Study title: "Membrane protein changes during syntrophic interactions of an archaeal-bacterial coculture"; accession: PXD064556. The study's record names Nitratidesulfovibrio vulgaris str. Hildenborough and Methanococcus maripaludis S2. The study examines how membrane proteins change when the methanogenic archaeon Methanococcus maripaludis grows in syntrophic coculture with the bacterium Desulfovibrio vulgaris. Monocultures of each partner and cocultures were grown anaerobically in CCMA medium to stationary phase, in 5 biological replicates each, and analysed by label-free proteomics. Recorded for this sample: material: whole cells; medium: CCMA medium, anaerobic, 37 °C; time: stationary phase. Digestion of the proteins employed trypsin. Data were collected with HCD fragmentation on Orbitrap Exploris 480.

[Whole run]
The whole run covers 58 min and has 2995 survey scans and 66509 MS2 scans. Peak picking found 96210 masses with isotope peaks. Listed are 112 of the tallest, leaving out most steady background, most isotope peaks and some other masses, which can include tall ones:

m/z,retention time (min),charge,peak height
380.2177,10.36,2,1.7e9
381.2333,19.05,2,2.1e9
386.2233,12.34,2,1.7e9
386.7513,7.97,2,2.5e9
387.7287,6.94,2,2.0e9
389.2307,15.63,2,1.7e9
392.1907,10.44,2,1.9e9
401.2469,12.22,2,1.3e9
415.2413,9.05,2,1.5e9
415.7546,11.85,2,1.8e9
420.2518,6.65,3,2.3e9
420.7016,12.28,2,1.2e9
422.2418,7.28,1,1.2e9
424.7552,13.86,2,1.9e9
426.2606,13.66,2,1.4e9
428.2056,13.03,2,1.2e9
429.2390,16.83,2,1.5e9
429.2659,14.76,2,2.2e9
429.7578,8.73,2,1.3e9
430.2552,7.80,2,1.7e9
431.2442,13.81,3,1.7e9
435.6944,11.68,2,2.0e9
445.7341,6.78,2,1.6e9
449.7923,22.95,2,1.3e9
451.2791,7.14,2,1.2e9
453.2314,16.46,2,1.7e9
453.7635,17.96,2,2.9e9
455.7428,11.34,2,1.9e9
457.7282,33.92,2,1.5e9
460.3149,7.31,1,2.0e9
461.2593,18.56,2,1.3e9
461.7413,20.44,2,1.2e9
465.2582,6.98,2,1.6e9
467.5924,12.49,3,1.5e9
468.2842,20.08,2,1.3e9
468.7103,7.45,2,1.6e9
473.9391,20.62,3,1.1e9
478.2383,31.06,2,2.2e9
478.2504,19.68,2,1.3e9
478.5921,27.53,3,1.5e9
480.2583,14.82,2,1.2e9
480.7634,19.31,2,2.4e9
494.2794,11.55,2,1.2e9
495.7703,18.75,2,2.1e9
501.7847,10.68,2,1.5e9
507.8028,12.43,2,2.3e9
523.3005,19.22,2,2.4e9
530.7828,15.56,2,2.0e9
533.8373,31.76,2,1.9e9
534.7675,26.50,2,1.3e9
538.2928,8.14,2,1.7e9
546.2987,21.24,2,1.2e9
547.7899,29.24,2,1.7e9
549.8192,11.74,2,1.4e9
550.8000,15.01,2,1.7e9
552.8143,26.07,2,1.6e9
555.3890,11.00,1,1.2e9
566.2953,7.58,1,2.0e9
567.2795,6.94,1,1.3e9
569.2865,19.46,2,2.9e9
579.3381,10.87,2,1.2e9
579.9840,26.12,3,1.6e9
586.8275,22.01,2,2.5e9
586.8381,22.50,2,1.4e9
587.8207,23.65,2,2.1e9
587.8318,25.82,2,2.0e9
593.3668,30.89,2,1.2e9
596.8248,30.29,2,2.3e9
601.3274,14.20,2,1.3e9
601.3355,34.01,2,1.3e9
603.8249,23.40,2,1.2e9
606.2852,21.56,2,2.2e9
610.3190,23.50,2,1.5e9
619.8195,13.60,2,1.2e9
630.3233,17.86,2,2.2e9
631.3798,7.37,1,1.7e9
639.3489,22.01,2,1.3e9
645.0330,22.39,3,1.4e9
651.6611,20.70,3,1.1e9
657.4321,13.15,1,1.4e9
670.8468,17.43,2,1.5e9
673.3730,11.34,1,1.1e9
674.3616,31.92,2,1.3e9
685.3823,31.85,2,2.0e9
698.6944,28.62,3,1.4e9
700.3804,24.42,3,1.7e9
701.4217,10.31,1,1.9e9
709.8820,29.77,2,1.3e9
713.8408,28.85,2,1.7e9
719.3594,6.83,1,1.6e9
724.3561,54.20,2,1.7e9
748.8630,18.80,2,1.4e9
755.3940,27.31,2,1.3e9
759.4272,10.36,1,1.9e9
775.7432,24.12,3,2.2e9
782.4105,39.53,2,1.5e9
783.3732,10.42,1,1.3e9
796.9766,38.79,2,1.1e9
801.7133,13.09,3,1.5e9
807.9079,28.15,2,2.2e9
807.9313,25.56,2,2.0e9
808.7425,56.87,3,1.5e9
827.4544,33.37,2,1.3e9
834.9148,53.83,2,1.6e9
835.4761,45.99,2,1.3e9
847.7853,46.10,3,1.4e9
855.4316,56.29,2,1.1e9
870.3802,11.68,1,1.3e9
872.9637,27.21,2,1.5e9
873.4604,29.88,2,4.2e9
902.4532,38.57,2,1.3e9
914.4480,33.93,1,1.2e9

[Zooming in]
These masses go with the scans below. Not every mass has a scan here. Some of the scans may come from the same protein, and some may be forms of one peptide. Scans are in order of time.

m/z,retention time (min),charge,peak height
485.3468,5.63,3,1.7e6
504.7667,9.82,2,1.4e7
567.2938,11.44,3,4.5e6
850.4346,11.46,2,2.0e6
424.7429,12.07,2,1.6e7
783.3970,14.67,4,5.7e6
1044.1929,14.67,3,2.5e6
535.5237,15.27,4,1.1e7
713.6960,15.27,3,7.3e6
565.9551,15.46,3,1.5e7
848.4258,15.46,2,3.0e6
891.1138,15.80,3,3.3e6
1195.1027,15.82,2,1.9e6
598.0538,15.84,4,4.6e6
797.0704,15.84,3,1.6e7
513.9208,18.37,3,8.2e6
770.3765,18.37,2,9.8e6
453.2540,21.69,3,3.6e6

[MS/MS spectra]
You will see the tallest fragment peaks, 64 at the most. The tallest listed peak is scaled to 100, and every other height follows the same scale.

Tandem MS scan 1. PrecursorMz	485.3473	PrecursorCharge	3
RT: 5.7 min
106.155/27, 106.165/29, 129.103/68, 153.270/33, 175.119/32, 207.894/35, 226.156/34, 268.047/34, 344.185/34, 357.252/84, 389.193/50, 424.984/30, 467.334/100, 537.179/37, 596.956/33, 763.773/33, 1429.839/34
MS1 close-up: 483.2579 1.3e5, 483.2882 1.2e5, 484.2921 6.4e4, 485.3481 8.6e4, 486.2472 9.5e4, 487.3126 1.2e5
Ions assigned: none made
Interpretation: no reliable match

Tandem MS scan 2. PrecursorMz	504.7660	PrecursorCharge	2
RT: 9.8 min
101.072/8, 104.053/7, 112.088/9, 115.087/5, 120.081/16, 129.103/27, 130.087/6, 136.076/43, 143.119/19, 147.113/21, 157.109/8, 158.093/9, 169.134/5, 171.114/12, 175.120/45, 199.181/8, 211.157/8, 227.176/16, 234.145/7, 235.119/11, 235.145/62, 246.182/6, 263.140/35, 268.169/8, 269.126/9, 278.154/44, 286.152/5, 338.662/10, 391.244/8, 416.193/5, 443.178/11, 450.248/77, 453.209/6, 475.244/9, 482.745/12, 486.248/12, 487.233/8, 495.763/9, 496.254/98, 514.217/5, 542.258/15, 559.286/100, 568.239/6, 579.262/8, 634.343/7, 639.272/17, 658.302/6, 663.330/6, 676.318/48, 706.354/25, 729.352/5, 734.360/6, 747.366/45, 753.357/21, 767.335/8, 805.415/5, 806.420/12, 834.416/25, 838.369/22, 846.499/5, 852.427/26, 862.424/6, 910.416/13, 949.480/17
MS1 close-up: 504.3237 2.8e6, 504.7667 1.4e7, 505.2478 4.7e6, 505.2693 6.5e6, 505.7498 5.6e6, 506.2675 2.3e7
Ions assigned: 175.120 = y1 | 450.248 = y3 | 753.357 = y6 | 852.427 = y7 | 559.286 = b5 | 706.354 = b6 | 834.416 = b7 | 157.109 = y1-H2O | 158.093 = y1-NH3 | 286.152 = y2-NH3 | 542.258 = b5-NH3 | 806.420 = a7 | 495.763 = p-H2O²⁺ | 496.254 = p-NH3²⁺ | 101.072 = immonium Q | 112.088 = immonium R-NH3 | 120.081 = immonium F
Interpretation: RVSTDFQR [confident, 99%]

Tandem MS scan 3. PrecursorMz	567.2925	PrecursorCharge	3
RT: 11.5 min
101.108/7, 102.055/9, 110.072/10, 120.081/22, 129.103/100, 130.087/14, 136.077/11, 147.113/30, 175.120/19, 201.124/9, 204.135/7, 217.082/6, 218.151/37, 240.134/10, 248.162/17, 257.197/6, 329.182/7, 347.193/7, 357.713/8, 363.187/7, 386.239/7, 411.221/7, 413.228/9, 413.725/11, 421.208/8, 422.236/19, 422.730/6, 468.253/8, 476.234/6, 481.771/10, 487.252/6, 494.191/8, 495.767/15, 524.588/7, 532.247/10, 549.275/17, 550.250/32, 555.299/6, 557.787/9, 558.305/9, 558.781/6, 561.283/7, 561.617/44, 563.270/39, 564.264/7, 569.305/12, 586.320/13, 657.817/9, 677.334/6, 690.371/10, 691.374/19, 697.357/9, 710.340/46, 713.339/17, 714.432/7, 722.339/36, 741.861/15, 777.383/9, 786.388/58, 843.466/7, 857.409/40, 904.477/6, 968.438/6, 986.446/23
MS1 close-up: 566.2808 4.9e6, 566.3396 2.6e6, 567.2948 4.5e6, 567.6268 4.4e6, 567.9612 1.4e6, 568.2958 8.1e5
Ions assigned: 147.113 = y1 | 218.151 = y2 | 347.193 = y3 | 476.234 = y4 | 563.270 = y5 | 710.340 = y6 | 857.409 = y7 | 986.446 = y8 | 657.817 = y11²⁺ | 722.339 = y12²⁺ | 786.388 = y13²⁺ | 257.197 = b2 | 129.103 = b2²⁺ | 386.239 = b3 | 586.320 = b5 | 357.713 = b6²⁺ | 843.466 = b7 | 422.236 = b7²⁺ | 495.767 = b8²⁺ | 569.305 = b9²⁺ | 677.334 = b11²⁺ | 741.861 = b12²⁺ | 777.383 = b13²⁺ | 130.087 = y1-NH3 | 201.124 = y2-NH3 | 329.182 = y3-H2O | 968.438 = y8-H2O | 713.339 = y12-H2O²⁺ | 413.228 = b7-H2O²⁺ | 413.725 = b7-NH3²⁺ | 487.252 = b8-NH3²⁺ | 101.108 = a1 | 561.283 = p-H2O³⁺ | 561.617 = p-NH3³⁺ | 217.082 = internal SE | 102.055 = immonium E | 120.081 = immonium F
Interpretation: KKEAEKEFFSEEAK [confident, 99%]

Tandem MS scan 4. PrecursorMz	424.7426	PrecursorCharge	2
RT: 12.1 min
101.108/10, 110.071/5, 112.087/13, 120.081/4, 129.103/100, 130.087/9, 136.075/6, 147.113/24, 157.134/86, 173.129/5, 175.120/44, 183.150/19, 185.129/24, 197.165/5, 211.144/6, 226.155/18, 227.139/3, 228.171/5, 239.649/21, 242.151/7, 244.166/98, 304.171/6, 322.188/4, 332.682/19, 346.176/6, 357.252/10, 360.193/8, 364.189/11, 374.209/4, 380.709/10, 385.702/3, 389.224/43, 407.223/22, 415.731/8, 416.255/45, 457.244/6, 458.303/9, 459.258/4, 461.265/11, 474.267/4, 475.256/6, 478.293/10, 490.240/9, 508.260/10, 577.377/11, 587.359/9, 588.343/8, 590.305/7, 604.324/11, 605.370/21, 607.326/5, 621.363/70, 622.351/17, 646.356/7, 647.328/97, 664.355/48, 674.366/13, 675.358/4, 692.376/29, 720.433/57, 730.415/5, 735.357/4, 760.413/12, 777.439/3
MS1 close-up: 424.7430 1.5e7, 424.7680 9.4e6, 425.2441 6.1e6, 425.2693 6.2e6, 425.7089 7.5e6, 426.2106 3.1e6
Ions assigned: 175.120 = y1 | 478.293 = y3 | 304.171 = y4²⁺ | 664.355 = y5 | 332.682 = y5²⁺ | 777.439 = y6 | 389.224 = y6²⁺ | 185.129 = b2 | 242.151 = b3 | 674.366 = b6 | 461.265 = y3-NH3 | 590.305 = y4-NH3 | 647.328 = y5-NH3 | 760.413 = y6-NH3 | 380.709 = y6-NH3²⁺ | 157.134 = a2 | 490.240 = internal GEFR | 112.087 = immonium R-NH3 | 120.081 = immonium F
Interpretation: ALGEFRR [confident, 99%]
Likely co-fragmented peptide: KVYTLPK (2+, m/z 424.77): 147.113 = y1 | 228.171 = b2 | 244.166 = y2 | 357.252 = y3 | 458.303 = y4 | 605.370 = b5 | 621.363 = y5 | 720.433 = y6

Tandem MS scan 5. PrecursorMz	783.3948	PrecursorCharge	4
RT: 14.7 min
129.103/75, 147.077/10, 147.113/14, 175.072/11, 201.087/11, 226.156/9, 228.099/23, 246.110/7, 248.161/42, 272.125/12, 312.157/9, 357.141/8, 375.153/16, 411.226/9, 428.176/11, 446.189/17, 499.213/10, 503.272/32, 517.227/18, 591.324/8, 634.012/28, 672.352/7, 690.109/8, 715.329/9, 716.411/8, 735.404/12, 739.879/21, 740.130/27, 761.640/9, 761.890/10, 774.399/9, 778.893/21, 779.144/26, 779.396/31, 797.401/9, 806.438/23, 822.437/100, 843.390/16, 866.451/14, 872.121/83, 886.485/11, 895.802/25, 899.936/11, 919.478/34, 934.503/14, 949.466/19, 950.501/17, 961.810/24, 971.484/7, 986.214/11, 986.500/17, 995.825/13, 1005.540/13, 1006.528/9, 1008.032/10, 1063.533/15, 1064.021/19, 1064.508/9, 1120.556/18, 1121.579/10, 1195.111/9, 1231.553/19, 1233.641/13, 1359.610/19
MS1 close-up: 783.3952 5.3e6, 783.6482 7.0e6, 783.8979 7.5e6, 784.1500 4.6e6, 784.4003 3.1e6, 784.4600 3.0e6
Ions assigned: 147.113 = y1 | 248.161 = y2 | 735.404 = y6 | 806.438 = y7 | 934.503 = y8 | 1005.540 = y9 | 503.272 = y9²⁺ | 1120.556 = y10 | 1233.641 = y11 | 822.437 = y15²⁺ | 886.485 = y16²⁺ | 591.324 = y16³⁺ | 950.501 = y18²⁺ | 634.012 = y18³⁺ | 1008.032 = y19²⁺ | 672.352 = y19³⁺ | 1195.111 = y23²⁺ | 872.121 = y25³⁺ | 895.802 = y26³⁺ | 919.478 = y27³⁺ | 739.879 = y29⁴⁺ | 761.640 = y30⁴⁺ | 175.072 = b2 | 246.110 = b3 | 375.153 = b4 | 446.189 = b5 | 517.227 = b6 | 1231.553 = b13 | 1359.610 = b15 | 899.936 = b19²⁺ | 949.466 = b20²⁺ | 1063.533 = b22²⁺ | 961.810 = b29³⁺ | 129.103 = y1-H2O | 228.099 = b3-H2O | 357.141 = b4-H2O | 428.176 = b5-H2O | 499.213 = b6-H2O | 147.077 = a2 | 778.893 = p-H2O⁴⁺ | 779.144 = p-NH3⁴⁺ | 201.087 = internal AE | 226.156 = internal PK | 272.125 = internal AEA | 312.157 = internal PDV | 411.226 = internal PDVV | 740.130 = y29⁴⁺ 13C | 761.890 = y30⁴⁺ 13C | 779.396 = p-NH3⁴⁺ 13C
Interpretation: SSAEAAPKSDTADGAKPDVVIDAQATRTETK [confident, 99%]

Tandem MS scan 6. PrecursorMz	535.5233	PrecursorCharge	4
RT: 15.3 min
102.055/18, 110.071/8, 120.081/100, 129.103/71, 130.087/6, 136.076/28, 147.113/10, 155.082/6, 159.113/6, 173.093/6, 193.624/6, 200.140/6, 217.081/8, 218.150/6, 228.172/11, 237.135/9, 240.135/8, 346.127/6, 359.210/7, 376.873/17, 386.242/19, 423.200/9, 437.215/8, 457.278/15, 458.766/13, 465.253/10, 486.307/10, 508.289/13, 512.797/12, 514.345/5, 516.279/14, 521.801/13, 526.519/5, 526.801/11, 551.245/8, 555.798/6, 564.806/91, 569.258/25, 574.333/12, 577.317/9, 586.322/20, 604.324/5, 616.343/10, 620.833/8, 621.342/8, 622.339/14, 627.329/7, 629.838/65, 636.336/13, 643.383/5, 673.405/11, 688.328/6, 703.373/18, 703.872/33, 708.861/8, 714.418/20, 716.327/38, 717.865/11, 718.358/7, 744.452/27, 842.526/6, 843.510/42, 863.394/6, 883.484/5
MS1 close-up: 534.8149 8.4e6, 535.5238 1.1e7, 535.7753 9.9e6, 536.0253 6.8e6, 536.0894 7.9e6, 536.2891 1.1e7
Ions assigned: 147.113 = y1 | 218.150 = y2 | 386.242 = y4 | 193.624 = y4²⁺ | 643.383 = y6 | 714.418 = y7 | 457.278 = y9²⁺ | 521.801 = y10²⁺ | 586.322 = y11²⁺ | 629.838 = y12²⁺ | 703.373 = y13²⁺ | 129.103 = y1-H2O | 130.087 = y1-NH3 | 200.140 = y2-H2O | 512.797 = y10-H2O²⁺ | 577.317 = y11-H2O²⁺ | 620.833 = y12-H2O²⁺ | 569.258 = b5-H2O | 716.327 = b6-H2O | 863.394 = b7-H2O | 102.055 = a1 | 173.093 = a2 | 217.081 = internal SE | 240.135 = internal PAA | 346.127 = internal SEE | 120.081 = immonium F
Interpretation: EAEKEFFSEEAKAEKPAAK [confident, 99%]

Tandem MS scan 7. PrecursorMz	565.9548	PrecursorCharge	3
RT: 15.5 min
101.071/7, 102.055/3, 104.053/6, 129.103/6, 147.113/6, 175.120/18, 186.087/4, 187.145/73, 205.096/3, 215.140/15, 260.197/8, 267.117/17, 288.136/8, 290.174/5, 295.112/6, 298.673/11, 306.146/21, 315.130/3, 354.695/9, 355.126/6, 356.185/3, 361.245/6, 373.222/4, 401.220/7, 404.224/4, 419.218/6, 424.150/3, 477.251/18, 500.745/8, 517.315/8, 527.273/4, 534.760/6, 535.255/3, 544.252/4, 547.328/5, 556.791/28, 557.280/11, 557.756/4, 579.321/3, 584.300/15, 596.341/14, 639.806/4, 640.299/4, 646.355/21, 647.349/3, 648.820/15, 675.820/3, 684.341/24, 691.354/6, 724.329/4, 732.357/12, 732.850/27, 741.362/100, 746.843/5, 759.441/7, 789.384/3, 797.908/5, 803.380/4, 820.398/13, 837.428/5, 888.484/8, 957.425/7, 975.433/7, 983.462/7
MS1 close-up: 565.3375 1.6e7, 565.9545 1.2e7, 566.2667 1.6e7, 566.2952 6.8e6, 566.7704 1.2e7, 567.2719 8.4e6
Ions assigned: 175.120 = y1 | 596.341 = y4 | 298.673 = y4²⁺ | 356.185 = y5²⁺ | 477.251 = y7²⁺ | 534.760 = y8²⁺ | 584.300 = y9²⁺ | 648.820 = y10²⁺ | 684.341 = y11²⁺ | 741.362 = y12²⁺ | 797.908 = y13²⁺ | 215.140 = b2 | 675.820 = y11-NH3²⁺ | 732.357 = y12-H2O²⁺ | 732.850 = y12-NH3²⁺ | 789.384 = y13-NH3²⁺ | 187.145 = a2 | 186.087 = internal NA | 315.130 = internal NAE | 101.071 = immonium Q | 102.055 = immonium E
Interpretation: TLNAEVDLEDHQRR [confident, 99%]
Likely co-fragmented peptide: QNEIEIQTR (2+, m/z 565.80): 404.224 = y3 | 517.315 = y4 | 646.355 = y5 | 759.441 = y6 | 888.484 = y7

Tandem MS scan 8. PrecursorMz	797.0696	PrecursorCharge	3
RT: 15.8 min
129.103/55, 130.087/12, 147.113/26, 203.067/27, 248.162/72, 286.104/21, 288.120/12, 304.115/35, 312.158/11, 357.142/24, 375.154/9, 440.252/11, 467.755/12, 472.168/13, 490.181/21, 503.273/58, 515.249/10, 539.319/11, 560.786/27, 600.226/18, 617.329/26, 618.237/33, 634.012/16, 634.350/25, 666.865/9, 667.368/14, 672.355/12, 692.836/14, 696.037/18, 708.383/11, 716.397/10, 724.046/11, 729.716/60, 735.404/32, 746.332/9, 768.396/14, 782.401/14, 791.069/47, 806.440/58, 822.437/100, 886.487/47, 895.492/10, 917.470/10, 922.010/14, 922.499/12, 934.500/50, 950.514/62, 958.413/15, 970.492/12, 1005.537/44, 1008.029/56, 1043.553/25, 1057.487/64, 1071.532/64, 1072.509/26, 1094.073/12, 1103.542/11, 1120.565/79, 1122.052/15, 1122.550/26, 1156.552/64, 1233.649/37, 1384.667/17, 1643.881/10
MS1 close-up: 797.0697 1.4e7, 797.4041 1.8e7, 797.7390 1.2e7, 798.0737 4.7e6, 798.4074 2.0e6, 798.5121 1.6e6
Compared with scan 5, the neutral mass is about 741.36 Da lighter. Recurring here: scan 5's y9, y9²⁺, y10, y11, y15²⁺, y16²⁺, y18²⁺ and y19²⁺. Moved by the same mass, divided by the ion's charge: scan 5's b13 to 490.181 (b5 here), b15 to 618.237 (b7 here), b22²⁺ to 692.836 (b14²⁺ here).
Ions assigned: 147.113 = y1 | 248.162 = y2 | 634.350 = y5 | 735.404 = y6 | 806.440 = y7 | 934.500 = y8 | 467.755 = y8²⁺ | 1005.537 = y9 | 503.273 = y9²⁺ | 1120.565 = y10 | 560.786 = y10²⁺ | 1233.649 = y11 | 617.329 = y11²⁺ | 666.865 = y12²⁺ | 716.397 = y13²⁺ | 1643.881 = y15 | 822.437 = y15²⁺ | 886.487 = y16²⁺ | 922.010 = y17²⁺ | 950.514 = y18²⁺ | 1008.029 = y19²⁺ | 1043.553 = y20²⁺ | 696.037 = y20³⁺ | 1094.073 = y21²⁺ | 729.716 = y21³⁺ | 203.067 = b2 | 304.115 = b3 | 375.154 = b4 | 490.181 = b5 | 618.237 = b7 | 746.332 = b8 | 958.413 = b10 | 1057.487 = b11 | 1156.552 = b12 | 1384.667 = b14 | 692.836 = b14²⁺ | 1071.532 = b21²⁺ | 1122.052 = b22²⁺ | 129.103 = y1-H2O | 130.087 = y1-NH3 | 917.470 = y8-NH3 | 1103.542 = y10-NH3 | 286.104 = b3-H2O | 357.142 = b4-H2O | 472.168 = b5-H2O | 600.226 = b7-H2O | 791.069 = p-H2O³⁺ | 288.120 = internal DTA | 312.158 = internal PDV | 440.252 = internal KPDV | 667.368 = y12²⁺ 13C | 1122.550 = b22²⁺ 13C
Interpretation: SDTADGAKPDVVIDAQATRTETK [confident, 99%]

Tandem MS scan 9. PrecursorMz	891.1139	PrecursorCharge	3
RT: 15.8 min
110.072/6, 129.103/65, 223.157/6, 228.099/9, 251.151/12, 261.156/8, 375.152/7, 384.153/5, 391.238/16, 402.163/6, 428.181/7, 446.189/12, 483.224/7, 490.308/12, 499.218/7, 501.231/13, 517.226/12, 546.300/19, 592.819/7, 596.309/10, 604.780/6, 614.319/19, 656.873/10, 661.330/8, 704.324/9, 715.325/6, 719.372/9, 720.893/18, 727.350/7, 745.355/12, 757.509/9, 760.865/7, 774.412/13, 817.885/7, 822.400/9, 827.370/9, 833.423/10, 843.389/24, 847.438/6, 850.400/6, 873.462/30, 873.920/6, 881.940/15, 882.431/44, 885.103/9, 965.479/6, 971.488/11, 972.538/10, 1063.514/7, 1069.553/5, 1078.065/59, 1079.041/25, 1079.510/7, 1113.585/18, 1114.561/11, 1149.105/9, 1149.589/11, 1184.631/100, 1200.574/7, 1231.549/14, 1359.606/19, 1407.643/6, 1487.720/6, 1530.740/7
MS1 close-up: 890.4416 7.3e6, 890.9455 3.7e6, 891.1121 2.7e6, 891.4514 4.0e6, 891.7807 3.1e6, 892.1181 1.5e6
Against scan 5, this peptide measures about 459.23 Da lighter. Shared peaks include that scan's b4, b5, b6, b13, b15 and b22²⁺. Shifted by that mass, divided by the ion's charge: that scan's y9 to 546.300 (y5 here), y10 to 661.330 (y6 here), y11 to 774.412 (y7 here), y15²⁺ to 592.819 (y11²⁺ here), y16²⁺ to 656.873 (y12²⁺ here).
Ions assigned: 546.300 = y5 | 661.330 = y6 | 774.412 = y7 | 873.462 = y8 | 972.538 = y9 | 1184.631 = y11 | 592.819 = y11²⁺ | 656.873 = y12²⁺ | 720.893 = y14²⁺ | 965.479 = y19²⁺ | 1078.065 = y21²⁺ | 1113.585 = y22²⁺ | 1149.105 = y23²⁺ | 375.152 = b4 | 446.189 = b5 | 517.226 = b6 | 1231.549 = b13 | 1359.606 = b15 | 1487.720 = b16 | 850.400 = b18²⁺ | 1063.514 = b22²⁺ | 1069.553 = y10-H2O | 228.099 = b3-H2O | 428.181 = b5-H2O | 499.218 = b6-H2O | 885.103 = p-H2O³⁺
Interpretation: SSAEAAPKSDTADGAKPDVVIDAQATR [probable, 90%]

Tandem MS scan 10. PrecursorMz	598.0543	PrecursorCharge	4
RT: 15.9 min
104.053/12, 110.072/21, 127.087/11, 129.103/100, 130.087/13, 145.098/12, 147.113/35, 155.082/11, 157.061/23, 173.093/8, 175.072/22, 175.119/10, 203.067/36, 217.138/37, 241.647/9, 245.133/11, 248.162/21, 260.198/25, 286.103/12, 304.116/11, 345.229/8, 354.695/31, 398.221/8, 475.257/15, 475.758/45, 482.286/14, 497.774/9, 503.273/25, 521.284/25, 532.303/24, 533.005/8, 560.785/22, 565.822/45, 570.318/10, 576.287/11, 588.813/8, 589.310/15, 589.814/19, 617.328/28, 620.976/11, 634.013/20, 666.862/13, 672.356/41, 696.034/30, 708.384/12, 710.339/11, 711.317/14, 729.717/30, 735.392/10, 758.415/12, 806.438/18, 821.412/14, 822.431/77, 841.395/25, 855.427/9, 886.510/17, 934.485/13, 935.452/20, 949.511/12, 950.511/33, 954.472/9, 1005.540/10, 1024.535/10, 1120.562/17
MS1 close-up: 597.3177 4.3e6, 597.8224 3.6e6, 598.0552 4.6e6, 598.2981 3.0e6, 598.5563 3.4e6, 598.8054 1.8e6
The same neutral mass as scan 8, in a different charge state and at about the same time. Shared peaks include that scan's y10, y10²⁺, y11²⁺, y12²⁺, y15²⁺, y18²⁺, y20³⁺ and y21³⁺.
Ions assigned: 147.113 = y1 | 248.162 = y2 | 806.438 = y7 | 1005.540 = y9 | 503.273 = y9²⁺ | 1120.562 = y10 | 560.785 = y10²⁺ | 617.328 = y11²⁺ | 666.862 = y12²⁺ | 822.431 = y15²⁺ | 950.511 = y18²⁺ | 634.013 = y18³⁺ | 672.356 = y19³⁺ | 696.034 = y20³⁺ | 729.717 = y21³⁺ | 203.067 = b2 | 304.116 = b3 | 129.103 = y1-H2O | 130.087 = y1-NH3 | 286.103 = b3-H2O | 175.072 = a2 | 145.098 = internal TA-CO | 155.082 = internal TA-H2O | 173.093 = internal TA
Interpretation: SDTADGAKPDVVIDAQATRTETK [confident, 99%]

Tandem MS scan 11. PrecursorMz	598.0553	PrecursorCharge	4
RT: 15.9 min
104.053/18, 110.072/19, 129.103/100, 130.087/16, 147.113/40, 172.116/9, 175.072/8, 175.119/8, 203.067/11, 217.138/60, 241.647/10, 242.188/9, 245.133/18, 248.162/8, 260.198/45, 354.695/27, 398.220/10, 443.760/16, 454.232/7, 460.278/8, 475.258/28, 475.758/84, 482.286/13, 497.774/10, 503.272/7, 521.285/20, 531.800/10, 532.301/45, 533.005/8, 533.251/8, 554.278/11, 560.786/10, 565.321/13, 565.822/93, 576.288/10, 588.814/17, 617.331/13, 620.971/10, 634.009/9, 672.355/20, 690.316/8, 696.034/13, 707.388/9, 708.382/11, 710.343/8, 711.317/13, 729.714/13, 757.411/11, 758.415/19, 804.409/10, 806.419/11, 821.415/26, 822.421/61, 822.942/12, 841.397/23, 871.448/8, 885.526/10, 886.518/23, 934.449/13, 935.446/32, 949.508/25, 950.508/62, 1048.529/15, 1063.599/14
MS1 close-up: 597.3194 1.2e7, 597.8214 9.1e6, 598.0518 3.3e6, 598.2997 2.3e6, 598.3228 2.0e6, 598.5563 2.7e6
Same precursor as scan 10 and at about the same time. Shared peaks include scan 10's y9²⁺, y10²⁺, y11²⁺, y18²⁺, y18³⁺, y19³⁺, y20³⁺ and y21³⁺.
Ions assigned: 147.113 = y1 | 248.162 = y2 | 503.272 = y9²⁺ | 560.786 = y10²⁺ | 617.331 = y11²⁺ | 950.508 = y18²⁺ | 634.009 = y18³⁺ | 672.355 = y19³⁺ | 696.034 = y20³⁺ | 729.714 = y21³⁺ | 203.067 = b2 | 129.103 = y1-H2O | 130.087 = y1-NH3 | 707.388 = y13-H2O²⁺ | 175.072 = a2
Interpretation: SDTADGAKPDVVIDAQATRTETK [probable, 90%]

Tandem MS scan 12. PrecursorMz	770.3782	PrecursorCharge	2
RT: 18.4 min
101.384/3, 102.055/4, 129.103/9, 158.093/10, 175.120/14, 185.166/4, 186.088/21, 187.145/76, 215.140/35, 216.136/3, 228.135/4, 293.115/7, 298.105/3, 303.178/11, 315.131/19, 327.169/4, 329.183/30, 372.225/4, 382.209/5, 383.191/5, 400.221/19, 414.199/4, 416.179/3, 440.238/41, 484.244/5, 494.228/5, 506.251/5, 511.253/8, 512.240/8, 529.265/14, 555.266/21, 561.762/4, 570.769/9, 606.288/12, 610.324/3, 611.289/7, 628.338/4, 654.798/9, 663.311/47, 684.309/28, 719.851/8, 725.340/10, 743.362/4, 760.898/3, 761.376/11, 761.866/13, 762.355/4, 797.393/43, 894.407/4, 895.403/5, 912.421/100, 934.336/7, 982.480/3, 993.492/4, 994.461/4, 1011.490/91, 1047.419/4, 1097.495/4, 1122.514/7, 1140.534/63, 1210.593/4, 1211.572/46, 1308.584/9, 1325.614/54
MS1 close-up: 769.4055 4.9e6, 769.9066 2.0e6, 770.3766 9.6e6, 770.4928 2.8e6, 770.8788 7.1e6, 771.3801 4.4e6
Relative to scan 7, this peptide measures about 156.10 Da lighter. The peaks in common include scan 7's b2 and y1. Moved by the same mass, divided by the ion's charge: that scan's y4 to 440.238 (y3 here), y9²⁺ to 506.251 (y8²⁺ here), y10²⁺ to 570.769 (y9²⁺ here), y11²⁺ to 606.288 (y10²⁺ here), y12²⁺ to 663.311 (y11²⁺ here).
Ions assigned: 175.120 = y1 | 303.178 = y2 | 440.238 = y3 | 555.266 = y4 | 684.309 = y5 | 797.393 = y6 | 912.421 = y7 | 1011.490 = y8 | 506.251 = y8²⁺ | 1140.534 = y9 | 570.769 = y9²⁺ | 1211.572 = y10 | 606.288 = y10²⁺ | 1325.614 = y11 | 663.311 = y11²⁺ | 719.851 = y12²⁺ | 215.140 = b2 | 329.183 = b3 | 400.221 = b4 | 529.265 = b5 | 628.338 = b6 | 743.362 = b7 | 158.093 = y1-NH3 | 894.407 = y7-H2O | 895.403 = y7-NH3 | 994.461 = y8-NH3 | 1122.514 = y9-H2O | 561.762 = y9-H2O²⁺ | 1308.584 = y11-NH3 | 654.798 = y11-NH3²⁺ | 382.209 = b4-H2O | 383.191 = b4-NH3 | 511.253 = b5-H2O | 512.240 = b5-NH3 | 610.324 = b6-H2O | 187.145 = a2 | 372.225 = a4 | 761.376 = p-H2O²⁺ | 761.866 = p-NH3²⁺ | 186.088 = internal NA | 228.135 = internal LN | 315.131 = internal NAE | 414.199 = internal NAEV | 102.055 = immonium E
Interpretation: TLNAEVDLEDHQR [confident, 99%]

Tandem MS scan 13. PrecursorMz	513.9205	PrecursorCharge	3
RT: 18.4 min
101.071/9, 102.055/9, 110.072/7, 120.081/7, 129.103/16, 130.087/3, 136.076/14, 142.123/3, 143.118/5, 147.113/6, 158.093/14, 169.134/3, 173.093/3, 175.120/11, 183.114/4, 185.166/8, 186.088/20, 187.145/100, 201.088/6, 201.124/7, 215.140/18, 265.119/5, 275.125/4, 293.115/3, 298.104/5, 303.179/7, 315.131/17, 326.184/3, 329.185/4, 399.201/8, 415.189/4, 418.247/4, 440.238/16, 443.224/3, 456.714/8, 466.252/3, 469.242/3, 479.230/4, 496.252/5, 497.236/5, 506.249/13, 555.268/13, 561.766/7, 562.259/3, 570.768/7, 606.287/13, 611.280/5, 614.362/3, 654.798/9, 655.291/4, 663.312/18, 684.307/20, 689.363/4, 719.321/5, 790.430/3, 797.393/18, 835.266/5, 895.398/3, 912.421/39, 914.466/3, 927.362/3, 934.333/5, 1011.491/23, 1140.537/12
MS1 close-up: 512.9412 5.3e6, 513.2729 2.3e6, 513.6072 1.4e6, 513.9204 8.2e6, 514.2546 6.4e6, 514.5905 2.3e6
The same neutral mass as scan 12, at another charge and at about the same time. Shared peaks include scan 12's y6, y7, y8, y8²⁺, y9, y9²⁺, y10²⁺ and y11²⁺.
Ions assigned: 175.120 = y1 | 303.179 = y2 | 440.238 = y3 | 555.268 = y4 | 684.307 = y5 | 797.393 = y6 | 399.201 = y6²⁺ | 912.421 = y7 | 456.714 = y7²⁺ | 1011.491 = y8 | 506.249 = y8²⁺ | 1140.537 = y9 | 570.768 = y9²⁺ | 606.287 = y10²⁺ | 663.312 = y11²⁺ | 215.140 = b2 | 329.185 = b3 | 158.093 = y1-NH3 | 895.398 = y7-NH3 | 561.766 = y9-H2O²⁺ | 562.259 = y9-NH3²⁺ | 654.798 = y11-NH3²⁺ | 187.145 = a2 | 173.093 = internal AE-CO | 186.088 = internal NA | 201.088 = internal AE | 315.131 = internal NAE | 101.071 = immonium Q | 102.055 = immonium E | 110.072 = immonium H
Interpretation: TLNAEVDLEDHQR [confident, 99%]

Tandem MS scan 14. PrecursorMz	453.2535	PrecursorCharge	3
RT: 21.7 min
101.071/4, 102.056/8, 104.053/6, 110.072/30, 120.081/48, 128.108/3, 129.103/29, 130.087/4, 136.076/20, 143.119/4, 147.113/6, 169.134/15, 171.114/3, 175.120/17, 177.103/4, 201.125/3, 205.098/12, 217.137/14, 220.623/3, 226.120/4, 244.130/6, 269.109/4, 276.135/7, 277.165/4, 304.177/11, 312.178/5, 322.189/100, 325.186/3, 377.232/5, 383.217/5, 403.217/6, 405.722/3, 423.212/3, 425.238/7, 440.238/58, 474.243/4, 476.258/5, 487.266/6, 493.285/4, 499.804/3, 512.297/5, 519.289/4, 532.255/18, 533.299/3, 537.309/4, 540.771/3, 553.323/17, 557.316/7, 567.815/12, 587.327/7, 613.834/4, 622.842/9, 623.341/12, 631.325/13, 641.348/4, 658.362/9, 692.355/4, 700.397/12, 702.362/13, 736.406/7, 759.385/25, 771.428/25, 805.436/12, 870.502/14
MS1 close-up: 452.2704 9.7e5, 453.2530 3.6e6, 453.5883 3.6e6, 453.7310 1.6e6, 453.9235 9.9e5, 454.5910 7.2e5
Ions assigned: 175.120 = y1 | 312.178 = y2 | 383.217 = y3 | 440.238 = y4 | 220.623 = y4²⁺ | 553.323 = y5 | 277.165 = y5²⁺ | 700.397 = y6 | 771.428 = y7 | 870.502 = y8 | 499.804 = y9²⁺ | 557.316 = y10²⁺ | 622.842 = y11²⁺ | 587.327 = b5 | 658.362 = b6 | 805.436 = b7 | 403.217 = b7²⁺ | 423.212 = y4-NH3 | 613.834 = y11-H2O²⁺ | 217.137 = a2 | 143.119 = internal VA-CO | 171.114 = internal VA | 244.130 = internal DK | 474.243 = internal MDKV | 104.053 = immonium M | 110.072 = immonium H | 120.081 = immonium F | 623.341 = y11²⁺ 13C
Interpretation: LMDKVAFLGAHR [confident, 99%]

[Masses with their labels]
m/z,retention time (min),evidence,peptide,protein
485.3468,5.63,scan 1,unlabelled,-
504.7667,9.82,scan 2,RVSTDFQR,tatB
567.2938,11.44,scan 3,KKEAEKEFFSEEAK,tatB
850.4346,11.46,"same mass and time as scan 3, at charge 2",KKEAEKEFFSEEAK,tatB
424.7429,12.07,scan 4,ALGEFRR,tatB
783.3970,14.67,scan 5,SSAEAAPKSDTADGAKPDVVIDAQATRTETK,tatB
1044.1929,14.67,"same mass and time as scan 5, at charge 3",SSAEAAPKSDTADGAKPDVVIDAQATRTETK,tatB
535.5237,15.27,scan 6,EAEKEFFSEEAKAEKPAAK,tatB
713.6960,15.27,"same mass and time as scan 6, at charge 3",EAEKEFFSEEAKAEKPAAK,tatB
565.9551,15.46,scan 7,TLNAEVDLEDHQRR,tatB
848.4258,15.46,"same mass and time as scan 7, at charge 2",TLNAEVDLEDHQRR,tatB
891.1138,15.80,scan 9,SSAEAAPKSDTADGAKPDVVIDAQATR,tatB
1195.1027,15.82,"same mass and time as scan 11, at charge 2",SDTADGAKPDVVIDAQATRTETK,tatB
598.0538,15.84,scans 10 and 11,SDTADGAKPDVVIDAQATRTETK,tatB
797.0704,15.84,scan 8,SDTADGAKPDVVIDAQATRTETK,tatB
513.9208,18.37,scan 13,TLNAEVDLEDHQR,tatB
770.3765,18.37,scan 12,TLNAEVDLEDHQR,tatB
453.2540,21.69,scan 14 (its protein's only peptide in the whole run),LMDKVAFLGAHR,Xylose isomerase domain protein TIM barrel (Q72EW3) (rests on one peptide)

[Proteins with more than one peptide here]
- Scans 2, 3, 4, 5, 6, 7, 8, 9, 10, 11, 12 and 13: 9 peptides of Sec-independent protein translocase protein TatB homolog (tatB, Q72D87, Nitratidesulfovibrio vulgaris). These scans cover residues 35-114 of its 122 residues.